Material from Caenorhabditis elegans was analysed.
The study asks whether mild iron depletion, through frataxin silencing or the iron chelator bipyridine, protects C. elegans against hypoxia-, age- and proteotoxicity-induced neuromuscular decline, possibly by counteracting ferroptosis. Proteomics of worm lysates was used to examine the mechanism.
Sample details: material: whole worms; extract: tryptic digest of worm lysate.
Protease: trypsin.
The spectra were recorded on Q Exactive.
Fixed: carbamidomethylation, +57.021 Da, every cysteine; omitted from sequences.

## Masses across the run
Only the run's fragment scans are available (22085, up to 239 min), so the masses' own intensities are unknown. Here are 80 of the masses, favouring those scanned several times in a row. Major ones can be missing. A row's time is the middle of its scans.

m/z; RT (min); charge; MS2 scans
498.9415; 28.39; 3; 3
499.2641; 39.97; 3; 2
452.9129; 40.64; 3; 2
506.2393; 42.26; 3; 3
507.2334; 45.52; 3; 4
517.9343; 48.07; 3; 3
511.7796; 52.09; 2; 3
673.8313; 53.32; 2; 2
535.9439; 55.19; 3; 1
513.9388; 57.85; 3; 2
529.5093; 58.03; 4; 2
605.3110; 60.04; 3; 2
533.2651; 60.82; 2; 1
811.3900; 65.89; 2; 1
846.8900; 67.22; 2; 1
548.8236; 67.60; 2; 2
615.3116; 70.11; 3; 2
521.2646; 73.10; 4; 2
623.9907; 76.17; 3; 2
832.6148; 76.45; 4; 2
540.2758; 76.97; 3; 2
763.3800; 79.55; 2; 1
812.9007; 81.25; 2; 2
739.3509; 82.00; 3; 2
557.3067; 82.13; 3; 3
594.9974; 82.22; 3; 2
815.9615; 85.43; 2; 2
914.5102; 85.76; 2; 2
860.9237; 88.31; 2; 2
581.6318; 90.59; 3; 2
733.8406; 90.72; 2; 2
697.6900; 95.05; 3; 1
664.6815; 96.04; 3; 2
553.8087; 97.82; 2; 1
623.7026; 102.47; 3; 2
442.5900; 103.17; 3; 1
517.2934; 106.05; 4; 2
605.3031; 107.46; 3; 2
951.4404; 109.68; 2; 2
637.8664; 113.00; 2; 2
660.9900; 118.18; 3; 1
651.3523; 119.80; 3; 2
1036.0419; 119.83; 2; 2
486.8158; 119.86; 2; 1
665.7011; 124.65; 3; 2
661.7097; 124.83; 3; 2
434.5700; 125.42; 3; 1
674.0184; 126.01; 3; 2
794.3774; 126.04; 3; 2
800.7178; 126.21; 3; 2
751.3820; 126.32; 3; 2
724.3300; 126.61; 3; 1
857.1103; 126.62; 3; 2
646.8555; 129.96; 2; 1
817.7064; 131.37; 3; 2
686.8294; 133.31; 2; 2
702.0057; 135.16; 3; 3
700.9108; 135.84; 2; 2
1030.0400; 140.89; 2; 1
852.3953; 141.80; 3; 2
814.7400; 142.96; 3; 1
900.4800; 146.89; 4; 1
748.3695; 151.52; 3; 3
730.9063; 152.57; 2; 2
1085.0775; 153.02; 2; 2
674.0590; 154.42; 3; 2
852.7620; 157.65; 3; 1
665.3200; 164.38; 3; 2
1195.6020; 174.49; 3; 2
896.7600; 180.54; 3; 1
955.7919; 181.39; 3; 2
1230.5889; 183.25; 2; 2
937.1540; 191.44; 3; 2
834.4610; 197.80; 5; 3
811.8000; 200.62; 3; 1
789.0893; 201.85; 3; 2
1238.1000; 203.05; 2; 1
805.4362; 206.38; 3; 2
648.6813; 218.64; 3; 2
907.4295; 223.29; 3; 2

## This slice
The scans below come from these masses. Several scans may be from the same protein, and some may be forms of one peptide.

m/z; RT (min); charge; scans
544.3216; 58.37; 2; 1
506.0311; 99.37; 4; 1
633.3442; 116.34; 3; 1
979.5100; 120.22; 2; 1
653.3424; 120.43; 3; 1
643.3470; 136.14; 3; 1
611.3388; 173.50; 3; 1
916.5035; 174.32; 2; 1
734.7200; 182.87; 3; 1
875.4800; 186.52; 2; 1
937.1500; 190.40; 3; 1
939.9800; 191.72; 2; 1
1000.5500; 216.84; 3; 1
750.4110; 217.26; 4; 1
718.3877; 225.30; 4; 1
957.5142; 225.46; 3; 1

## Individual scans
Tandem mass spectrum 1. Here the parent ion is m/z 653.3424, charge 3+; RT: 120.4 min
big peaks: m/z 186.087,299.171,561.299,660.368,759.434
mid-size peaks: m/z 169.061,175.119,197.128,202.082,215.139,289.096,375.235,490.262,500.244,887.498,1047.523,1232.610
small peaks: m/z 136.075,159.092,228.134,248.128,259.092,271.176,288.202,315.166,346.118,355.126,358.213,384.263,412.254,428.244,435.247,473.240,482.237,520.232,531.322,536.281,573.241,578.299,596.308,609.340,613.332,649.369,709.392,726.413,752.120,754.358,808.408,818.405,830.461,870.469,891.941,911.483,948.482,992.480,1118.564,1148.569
Potential peptides:
- GQIISNINACQVVADSIR | 0.99
Source protein: T-complex protein 1 subunit eta (cct-7, Q9TZS5)
Labelled peaks:
m/z 169.061: b2-NH3
m/z 175.119: y1
m/z 186.087: b2
m/z 202.082: SN internal
m/z 228.134: NI internal
m/z 271.176: a3
m/z 288.202: y2
m/z 289.096: CQ internal
m/z 299.171: b3
m/z 315.166: ISN internal
m/z 346.118: NAC internal
m/z 358.213: y3-NH3
m/z 375.235: y3
m/z 384.263: a4
m/z 412.254: b4
m/z 435.247: y8-H2O++
m/z 473.240: y4-NH3
m/z 490.262: y4
m/z 561.299: y5
m/z 596.308: b6-NH3
m/z 613.332: b6
m/z 660.368: y6
m/z 709.392: b7-NH3
m/z 726.413: b7
m/z 759.434: y7
m/z 870.469: y8-NH3
m/z 887.498: y8
m/z 911.483: b9
m/z 1047.523: y9
m/z 1118.564: y10
m/z 1232.610: y11

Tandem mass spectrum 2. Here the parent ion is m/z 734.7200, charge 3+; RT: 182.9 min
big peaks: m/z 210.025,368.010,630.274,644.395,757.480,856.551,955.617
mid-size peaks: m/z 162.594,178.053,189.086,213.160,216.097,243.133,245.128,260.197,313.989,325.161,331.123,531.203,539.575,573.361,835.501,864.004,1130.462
Potential peptides:
- SQDAEVGDGTTSVVVLAAEILK | 0.90
Source protein: T-complex protein 1 subunit eta (cct-7, Q9TZS5)
Labelled peaks:
m/z 189.086: TS internal
m/z 213.160: VL internal
m/z 216.097: b2
m/z 243.133: EI internal
m/z 260.197: y2
m/z 331.123: b3
m/z 531.203: b5
m/z 573.361: y5
m/z 630.274: b6
m/z 644.395: y6
m/z 757.480: y7
m/z 856.551: y8
m/z 955.617: y9
m/z 1130.462: b12-H2O

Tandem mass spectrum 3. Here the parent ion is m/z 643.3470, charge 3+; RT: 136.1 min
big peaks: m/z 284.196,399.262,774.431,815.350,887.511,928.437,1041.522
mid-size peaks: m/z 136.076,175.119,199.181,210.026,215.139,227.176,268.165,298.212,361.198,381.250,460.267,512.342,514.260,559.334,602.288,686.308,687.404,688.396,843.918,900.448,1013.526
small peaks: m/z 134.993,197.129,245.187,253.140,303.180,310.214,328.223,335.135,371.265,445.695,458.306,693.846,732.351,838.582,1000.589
Potential peptides:
- RLEDGDELLLSQVVWR | 0.99
Source protein: Histidine acid phosphatase (pho-14, O17373)
Labelled peaks:
m/z 175.119: y1
m/z 199.181: LL-CO internal
m/z 227.176: LL internal
m/z 361.198: y2
m/z 460.267: y3
m/z 514.260: b4
m/z 559.334: y4
m/z 686.308: b6
m/z 687.404: y5
m/z 774.431: y6
m/z 815.350: b7
m/z 887.511: y7
m/z 900.448: a8
m/z 928.437: b8
m/z 1000.589: y8
m/z 1013.526: a9
m/z 1041.522: b9

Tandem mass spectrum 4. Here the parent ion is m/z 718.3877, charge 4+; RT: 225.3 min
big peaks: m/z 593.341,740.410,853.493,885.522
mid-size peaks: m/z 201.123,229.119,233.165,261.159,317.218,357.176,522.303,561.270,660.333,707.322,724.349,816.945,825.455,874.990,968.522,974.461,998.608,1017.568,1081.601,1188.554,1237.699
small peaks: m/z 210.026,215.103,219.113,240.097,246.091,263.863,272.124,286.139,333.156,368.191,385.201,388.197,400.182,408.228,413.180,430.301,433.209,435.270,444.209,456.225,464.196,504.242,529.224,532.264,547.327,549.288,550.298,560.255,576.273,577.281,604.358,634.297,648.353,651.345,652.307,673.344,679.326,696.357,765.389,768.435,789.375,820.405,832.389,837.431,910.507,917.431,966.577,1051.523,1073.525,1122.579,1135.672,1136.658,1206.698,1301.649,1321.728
Potential peptides:
- LFFANMIVDAVNTLDAHLPLNMIGIK | 0.99
Source protein: T-complex protein 1 subunit eta (cct-7, Q9TZS5)
Labelled peaks:
m/z 233.165: a2
m/z 261.159: b2
m/z 286.139: VDA internal
m/z 317.218: y3
m/z 333.156: FAN internal
m/z 400.182: DAVN internal
m/z 408.228: b3
m/z 430.301: y4
m/z 444.209: NTLD internal
m/z 456.225: PLNM internal
m/z 464.196: FANM internal
m/z 696.357: a6
m/z 707.322: b6-NH3
m/z 724.349: b6
m/z 768.435: y14++
m/z 816.945: y15-NH3++
m/z 820.405: b7-NH3
m/z 825.455: y15++
m/z 837.431: b7
m/z 874.990: y16++
m/z 885.522: y8
m/z 910.507: y17++
m/z 998.608: y9
m/z 1051.523: b9
m/z 1135.672: y10
m/z 1206.698: y11
m/z 1321.728: y12

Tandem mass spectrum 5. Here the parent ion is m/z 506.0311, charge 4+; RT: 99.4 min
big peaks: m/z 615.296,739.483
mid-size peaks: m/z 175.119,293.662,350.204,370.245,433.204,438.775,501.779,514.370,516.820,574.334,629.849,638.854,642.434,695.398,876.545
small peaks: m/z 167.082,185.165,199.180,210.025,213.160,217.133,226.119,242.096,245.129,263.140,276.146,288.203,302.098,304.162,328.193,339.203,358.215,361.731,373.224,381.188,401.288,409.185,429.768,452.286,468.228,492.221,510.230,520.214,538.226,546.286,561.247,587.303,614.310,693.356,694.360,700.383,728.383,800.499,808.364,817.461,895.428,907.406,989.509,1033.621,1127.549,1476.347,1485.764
Potential peptides:
- QMKPFIEDGVHPQLLIR | 0.99
Source protein: T-complex protein 1 subunit eta (cct-7, Q9TZS5)
Labelled peaks:
m/z 175.119: y1
m/z 217.133: PF-CO internal
m/z 226.119: PQ internal
m/z 242.096: b2-H2O
m/z 245.129: PF internal
m/z 288.203: y2
m/z 302.098: EDG internal
m/z 339.203: PQL internal
m/z 358.215: PFI internal
m/z 361.731: y6-NH3++
m/z 370.245: y6++
m/z 373.224: KPF internal
m/z 401.288: y3
m/z 409.185: DGVH internal
m/z 438.775: y7++
m/z 452.286: PQLL internal
m/z 468.228: b4-NH3
m/z 501.779: parent-NH3++++
m/z 514.370: y4
m/z 516.820: y9++
m/z 574.334: y10++
m/z 614.310: b5-H2O
m/z 615.296: b5-NH3
m/z 629.849: y11-H2O++
m/z 638.854: y11++
m/z 642.434: y5
m/z 695.398: y12++
m/z 728.383: b6-NH3
m/z 739.483: y6
m/z 817.461: y14++
m/z 876.545: y7
m/z 1127.549: b10-H2O

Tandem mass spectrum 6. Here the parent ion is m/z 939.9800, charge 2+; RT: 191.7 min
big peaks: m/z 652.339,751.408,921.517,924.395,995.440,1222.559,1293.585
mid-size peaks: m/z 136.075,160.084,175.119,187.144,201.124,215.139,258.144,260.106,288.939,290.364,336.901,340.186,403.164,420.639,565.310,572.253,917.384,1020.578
Potential peptides:
- TLVSALANLAGMFENGNR at M+1 | 0.90
Source protein: Histidine acid phosphatase (pho-14, O17373)
Labelled peaks:
m/z 175.119: y1
m/z 187.144: a2
m/z 215.139: b2
m/z 258.144: VSA internal
m/z 260.106: AGM internal
m/z 572.253: y5-NH3
m/z 924.395: y8
m/z 995.440: y9
m/z 1222.559: y11
m/z 1293.585: y12

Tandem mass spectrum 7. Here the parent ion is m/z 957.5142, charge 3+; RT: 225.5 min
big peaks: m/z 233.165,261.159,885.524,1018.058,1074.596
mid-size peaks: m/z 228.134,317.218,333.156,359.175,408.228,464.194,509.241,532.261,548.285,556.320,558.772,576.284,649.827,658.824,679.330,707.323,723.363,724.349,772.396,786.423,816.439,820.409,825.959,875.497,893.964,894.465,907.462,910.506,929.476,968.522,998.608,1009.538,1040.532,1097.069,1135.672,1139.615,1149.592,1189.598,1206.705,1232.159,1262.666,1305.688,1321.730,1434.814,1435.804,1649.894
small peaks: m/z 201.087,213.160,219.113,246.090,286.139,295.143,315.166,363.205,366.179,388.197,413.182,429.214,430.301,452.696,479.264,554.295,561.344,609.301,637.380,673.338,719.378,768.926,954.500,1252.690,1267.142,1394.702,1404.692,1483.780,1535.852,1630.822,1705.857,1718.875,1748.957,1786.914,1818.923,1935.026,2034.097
The same neutral mass as scan 4, in a different charge state and at about the same time. Recurring here: scan 4's y3, y4, y8, y9, y10, y11, y12 and y17++.
Potential peptides:
- LFFANMIVDAVNTLDAHLPLNMIGIK | 0.99
Source protein: T-complex protein 1 subunit eta (cct-7, Q9TZS5)
Labelled peaks:
m/z 213.160: IV internal
m/z 219.113: FA internal
m/z 228.134: LN internal
m/z 233.165: a2
m/z 246.090: NM internal
m/z 261.159: b2
m/z 286.139: VDA internal
m/z 295.143: FF internal
m/z 315.166: VNT internal
m/z 317.218: y3
m/z 333.156: FAN internal
m/z 359.175: NMI internal
m/z 366.179: FFA internal
m/z 408.228: b3
m/z 430.301: y4
m/z 464.194: FANM internal
m/z 479.264: b4
m/z 561.344: y5
m/z 576.284: b5-NH3
m/z 707.323: b6-NH3
m/z 724.349: b6
m/z 816.439: y15-H2O++
m/z 820.409: b7-NH3
m/z 885.524: y8
m/z 910.506: y17++
m/z 998.608: y9
m/z 1135.672: y10
m/z 1139.615: y21++
m/z 1206.705: y11
m/z 1232.159: y23++
m/z 1305.688: y24++
m/z 1321.730: y12
m/z 1434.814: y13
m/z 1535.852: y14
m/z 1649.894: y15
m/z 1748.957: y16
m/z 1935.026: y18
m/z 2034.097: y19

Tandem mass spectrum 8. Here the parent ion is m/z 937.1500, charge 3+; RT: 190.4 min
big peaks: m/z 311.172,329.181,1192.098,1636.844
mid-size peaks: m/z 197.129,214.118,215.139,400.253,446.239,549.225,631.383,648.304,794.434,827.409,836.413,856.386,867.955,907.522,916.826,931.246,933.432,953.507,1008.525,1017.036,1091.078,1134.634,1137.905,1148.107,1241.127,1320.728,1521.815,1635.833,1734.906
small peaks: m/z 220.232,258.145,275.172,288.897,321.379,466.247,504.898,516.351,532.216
Potential peptides:
- LTNVSDFQAVVDAEWNILYDKLQK | 0.99
Source protein: T-complex protein 1 subunit eta (cct-7, Q9TZS5)
Labelled peaks:
m/z 197.129: b2-H2O
m/z 214.118: NV internal
m/z 215.139: b2
m/z 258.145: y2-NH3
m/z 275.172: y2
m/z 311.172: b3-H2O
m/z 329.181: b3
m/z 446.239: FQAV internal
m/z 516.351: y4
m/z 631.383: y5
m/z 794.434: y6
m/z 867.955: y14++
m/z 907.522: y7
m/z 1008.525: y17-NH3++
m/z 1017.036: y17++
m/z 1134.634: y9
m/z 1241.127: y21++
m/z 1320.728: y10
m/z 1635.833: y13
m/z 1636.844: y13 13C
m/z 1734.906: y14

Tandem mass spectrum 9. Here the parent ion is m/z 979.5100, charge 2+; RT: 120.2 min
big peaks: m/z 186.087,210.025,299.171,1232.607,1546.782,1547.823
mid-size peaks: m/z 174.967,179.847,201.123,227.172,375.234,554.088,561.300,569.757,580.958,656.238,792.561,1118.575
The same neutral mass as scan 1, in a different charge state and at about the same time. The peaks in common include scan 1's b2, b3, y3, y5, y10 and y11.
Potential peptides:
- GQIISNINACQVVADSIR | 0.90
Source protein: T-complex protein 1 subunit eta (cct-7, Q9TZS5)
Labelled peaks:
m/z 186.087: b2
m/z 201.123: IS internal
m/z 299.171: b3
m/z 375.234: y3
m/z 561.300: y5
m/z 1118.575: y10
m/z 1232.607: y11
m/z 1546.782: y14

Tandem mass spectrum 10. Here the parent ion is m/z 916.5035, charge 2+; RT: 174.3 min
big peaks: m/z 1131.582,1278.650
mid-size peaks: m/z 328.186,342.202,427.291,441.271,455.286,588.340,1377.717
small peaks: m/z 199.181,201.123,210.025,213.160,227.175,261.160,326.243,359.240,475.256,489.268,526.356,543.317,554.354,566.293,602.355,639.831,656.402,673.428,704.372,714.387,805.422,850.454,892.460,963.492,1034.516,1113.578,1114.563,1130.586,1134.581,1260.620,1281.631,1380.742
Potential peptides:
- LLDIVFPAASTMVDIAR | 0.99
Source protein: T-complex protein 1 subunit eta (cct-7, Q9TZS5)
Labelled peaks:
m/z 199.181: a2
m/z 213.160: IV internal
m/z 227.175: b2
m/z 328.186: DIV internal
m/z 342.202: b3
m/z 359.240: y3
m/z 427.291: a4
m/z 441.271: LDIV internal
m/z 455.286: b4
m/z 475.256: DIVF internal
m/z 526.356: a5
m/z 554.354: b5
m/z 566.293: y11++
m/z 639.831: y12++
m/z 704.372: y6
m/z 805.422: y7
m/z 892.460: y8
m/z 963.492: y9
m/z 1113.578: y11-H2O
m/z 1114.563: y11-NH3
m/z 1131.582: y11
m/z 1278.650: y12
m/z 1377.717: y13

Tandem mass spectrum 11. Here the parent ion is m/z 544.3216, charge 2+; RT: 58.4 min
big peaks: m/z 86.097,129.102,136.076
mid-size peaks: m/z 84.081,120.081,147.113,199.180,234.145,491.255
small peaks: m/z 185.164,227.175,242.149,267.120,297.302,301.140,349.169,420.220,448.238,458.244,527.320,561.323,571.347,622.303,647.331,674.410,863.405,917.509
Potential peptides:
- GLDKLIVDSK | 0.99
Source protein: T-complex protein 1 subunit eta (cct-7, Q9TZS5)
Labelled peaks:
m/z 84.081: imm(K-NH3)
m/z 86.097: imm(L/I)
m/z 129.102: y1-H2O
m/z 147.113: y1
m/z 199.180: LI-CO internal
m/z 227.175: LI internal
m/z 234.145: y2
m/z 349.169: y3
m/z 448.238: y4
m/z 527.320: b5
m/z 561.323: y5
m/z 674.410: y6

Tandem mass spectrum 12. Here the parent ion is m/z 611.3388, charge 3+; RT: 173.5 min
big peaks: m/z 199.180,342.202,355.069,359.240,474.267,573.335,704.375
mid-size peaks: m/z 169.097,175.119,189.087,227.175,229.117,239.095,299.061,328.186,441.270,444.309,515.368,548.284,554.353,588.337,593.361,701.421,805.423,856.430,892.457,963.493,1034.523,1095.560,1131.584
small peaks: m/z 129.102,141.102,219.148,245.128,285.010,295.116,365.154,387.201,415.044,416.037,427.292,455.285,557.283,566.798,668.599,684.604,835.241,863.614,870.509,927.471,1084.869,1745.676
Same neutral mass as scan 10, in a different charge state. The peaks in common include that scan's b4, b5, y3, y6, y7, y8, y9 and y11.
Potential peptides:
- LLDIVFPAASTMVDIAR | 0.99
Source protein: T-complex protein 1 subunit eta (cct-7, Q9TZS5)
Labelled peaks:
m/z 141.102: PA-CO internal
m/z 169.097: PA internal
m/z 175.119: y1
m/z 189.087: ST internal
m/z 199.180: a2
m/z 227.175: b2
m/z 229.117: LD internal
m/z 245.128: FP internal
m/z 328.186: DIV internal
m/z 342.202: b3
m/z 359.240: y3
m/z 387.201: FPAA internal
m/z 427.292: a4
m/z 441.270: LDIV internal
m/z 455.285: b4
m/z 474.267: y4
m/z 554.353: b5
m/z 557.283: y11-H2O++
m/z 573.335: y5
m/z 701.421: b6
m/z 704.375: y6
m/z 805.423: y7
m/z 892.457: y8
m/z 963.493: y9
m/z 1034.523: y10
m/z 1131.584: y11

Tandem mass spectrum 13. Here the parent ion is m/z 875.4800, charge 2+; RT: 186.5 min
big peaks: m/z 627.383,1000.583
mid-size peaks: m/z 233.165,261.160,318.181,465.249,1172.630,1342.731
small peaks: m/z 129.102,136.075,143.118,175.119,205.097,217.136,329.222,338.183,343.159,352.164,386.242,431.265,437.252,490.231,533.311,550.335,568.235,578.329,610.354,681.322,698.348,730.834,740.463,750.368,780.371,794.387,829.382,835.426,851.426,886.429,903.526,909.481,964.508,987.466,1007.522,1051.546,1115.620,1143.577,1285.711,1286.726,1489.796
Potential peptides:
- FLFGIGDPYIPELIR | 0.99
Source protein: Histidine acid phosphatase (pho-14, O17373)
Labelled peaks:
m/z 136.075: imm(Y)
m/z 175.119: y1
m/z 205.097: FG internal
m/z 233.165: a2
m/z 261.160: b2
m/z 318.181: LFG internal
m/z 343.159: GIGD internal
m/z 431.265: LFGI internal
m/z 437.252: a4
m/z 465.249: b4
m/z 550.335: a5
m/z 578.329: b5
m/z 610.354: y5-NH3
m/z 627.383: y5
m/z 740.463: y6
m/z 750.368: b7
m/z 903.526: y7
m/z 1000.583: y8
m/z 1115.620: y9
m/z 1172.630: y10
m/z 1285.711: y11
m/z 1342.731: y12
m/z 1489.796: y13

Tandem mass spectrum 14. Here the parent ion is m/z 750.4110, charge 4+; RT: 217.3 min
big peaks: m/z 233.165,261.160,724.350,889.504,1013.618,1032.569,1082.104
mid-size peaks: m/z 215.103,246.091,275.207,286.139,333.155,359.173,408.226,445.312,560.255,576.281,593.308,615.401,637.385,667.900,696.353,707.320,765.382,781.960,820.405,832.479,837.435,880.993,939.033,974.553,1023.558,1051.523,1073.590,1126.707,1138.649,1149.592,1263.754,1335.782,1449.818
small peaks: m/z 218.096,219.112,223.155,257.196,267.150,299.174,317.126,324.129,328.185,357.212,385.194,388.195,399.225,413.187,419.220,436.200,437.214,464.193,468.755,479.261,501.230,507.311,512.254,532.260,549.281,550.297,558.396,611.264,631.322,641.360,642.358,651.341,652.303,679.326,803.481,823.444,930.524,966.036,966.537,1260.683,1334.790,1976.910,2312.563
Relative to scan 4, this peptide measures about 128.09 Da heavier. Shared peaks include scan 4's b2, b3, b6, b7 and b9. Moved by the same mass: scan 4's y3 to 445.312 (y4 here), y4 to 558.396 (y5 here), y8 to 1013.618 (y9 here), y9 to 1126.707 (y10 here), y10 to 1263.754 (y11 here).
Potential peptides:
- LFFANMIVDAVNTLDAHLPLNMIGIKK | 0.99
Source protein: T-complex protein 1 subunit eta (cct-7, Q9TZS5)
Labelled peaks:
m/z 215.103: VD internal
m/z 218.096: NM-CO internal
m/z 219.112: FA internal
m/z 233.165: a2
m/z 246.091: NM internal
m/z 257.196: y2-H2O
m/z 261.160: b2
m/z 275.207: y2
m/z 286.139: VDA internal
m/z 317.126: ANM internal
m/z 324.129: DAH internal
m/z 328.185: IVD internal
m/z 333.155: FAN internal
m/z 359.173: NMI internal
m/z 399.225: IVDA internal
m/z 408.226: b3
m/z 437.214: LDAH internal
m/z 445.312: y4
m/z 464.193: FANM internal
m/z 479.261: b4
m/z 507.311: y9++
m/z 558.396: y5
m/z 576.281: b5-NH3
m/z 593.308: b5
m/z 667.900: y12++
m/z 696.353: a6
m/z 707.320: b6-NH3
m/z 724.350: b6
m/z 781.960: y14++
m/z 803.481: y7
m/z 820.405: b7-NH3
m/z 832.479: y15++
m/z 837.435: b7
m/z 880.993: y16-NH3++
m/z 889.504: y16++
m/z 930.524: y17-NH3++
m/z 939.033: y17++
m/z 966.036: y18-NH3++
m/z 966.537: y18-NH3++ 13C
m/z 974.553: y18++
m/z 1013.618: y9
m/z 1023.558: y19-NH3++
m/z 1051.523: b9
m/z 1126.707: y10
m/z 1260.683: y23++
m/z 1263.754: y11
m/z 1334.790: y12
m/z 1449.818: y13

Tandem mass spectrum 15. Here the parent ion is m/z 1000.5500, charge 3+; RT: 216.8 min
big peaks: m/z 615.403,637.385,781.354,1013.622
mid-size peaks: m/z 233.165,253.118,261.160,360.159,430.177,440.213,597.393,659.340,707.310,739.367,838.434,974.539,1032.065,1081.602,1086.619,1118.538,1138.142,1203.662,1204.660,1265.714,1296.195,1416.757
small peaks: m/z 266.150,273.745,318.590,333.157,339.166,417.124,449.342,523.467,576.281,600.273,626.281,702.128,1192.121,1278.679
Potential peptides:
- LFFANMIVDAVNTLDAHLPLNMIGIKK at M+1 | 0.90
Source protein: T-complex protein 1 subunit eta (cct-7, Q9TZS5)
Labelled peaks:
m/z 233.165: a2
m/z 261.160: b2
m/z 333.157: FAN internal
m/z 576.281: b5-NH3
m/z 707.310: b6-NH3
m/z 974.539: y18++
m/z 1013.622: y9
m/z 1032.065: y19++
m/z 1081.602: y20++
m/z 1138.142: y21++
m/z 1203.662: y22++
m/z 1296.195: y24++

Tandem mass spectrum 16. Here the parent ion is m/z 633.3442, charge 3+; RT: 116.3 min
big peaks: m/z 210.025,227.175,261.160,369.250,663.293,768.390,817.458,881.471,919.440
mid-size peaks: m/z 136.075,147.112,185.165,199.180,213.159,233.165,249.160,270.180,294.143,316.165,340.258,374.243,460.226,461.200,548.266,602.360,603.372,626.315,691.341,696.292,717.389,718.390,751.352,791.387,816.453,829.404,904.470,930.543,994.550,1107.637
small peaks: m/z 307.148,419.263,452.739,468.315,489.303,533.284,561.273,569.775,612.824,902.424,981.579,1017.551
Potential peptides:
- (ac)-MMRPPIILLKDGTENK | 0.99
Source protein: T-complex protein 1 subunit eta (cct-7, Q9TZS5)
Labelled peaks:
m/z 147.112: y1
m/z 340.258: IIL internal
m/z 452.739: y8++
m/z 461.200: b3
m/z 548.266: y5
m/z 663.293: y6
m/z 768.390: b6
m/z 791.387: y7
m/z 881.471: b7
m/z 904.470: y8
m/z 994.550: b8
m/z 1017.551: y9
m/z 1107.637: b9

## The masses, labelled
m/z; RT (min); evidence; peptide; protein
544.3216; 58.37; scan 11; GLDKLIVDSK; cct-7
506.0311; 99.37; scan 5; QMKPFIEDGVHPQLLIR; cct-7
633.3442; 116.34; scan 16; (ac)-MMRPPIILLKDGTENK; cct-7
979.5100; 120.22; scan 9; GQIISNINACQVVADSIR; cct-7
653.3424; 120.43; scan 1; GQIISNINACQVVADSIR; cct-7
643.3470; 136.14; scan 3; RLEDGDELLLSQVVWR; pho-14
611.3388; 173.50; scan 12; LLDIVFPAASTMVDIAR; cct-7
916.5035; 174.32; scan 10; LLDIVFPAASTMVDIAR; cct-7
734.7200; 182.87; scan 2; SQDAEVGDGTTSVVVLAAEILK; cct-7
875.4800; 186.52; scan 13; FLFGIGDPYIPELIR; pho-14
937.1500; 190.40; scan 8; LTNVSDFQAVVDAEWNILYDKLQK; cct-7
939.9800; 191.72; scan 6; TLVSALANLAGMFENGNR at M+1; pho-14
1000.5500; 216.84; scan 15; LFFANMIVDAVNTLDAHLPLNMIGIKK at M+1; cct-7
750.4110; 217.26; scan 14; LFFANMIVDAVNTLDAHLPLNMIGIKK; cct-7
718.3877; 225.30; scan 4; LFFANMIVDAVNTLDAHLPLNMIGIK; cct-7
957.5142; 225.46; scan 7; LFFANMIVDAVNTLDAHLPLNMIGIK; cct-7

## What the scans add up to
- Scans 1, 2, 4, 5, 7, 8, 9, 10, 11, 12, 14, 15 and 16: 9 peptides of T-complex protein 1 subunit eta (cct-7, Q9TZS5). These scans cover residues 1-16, 20-37, 44-53, 68-123, 171-197 and 255-278 of its 535 residues.
- Scans 3, 6 and 13: 3 peptides of Histidine acid phosphatase (pho-14, O17373). These scans cover residues 46-61, 136-153 and 271-285 of its 440 residues.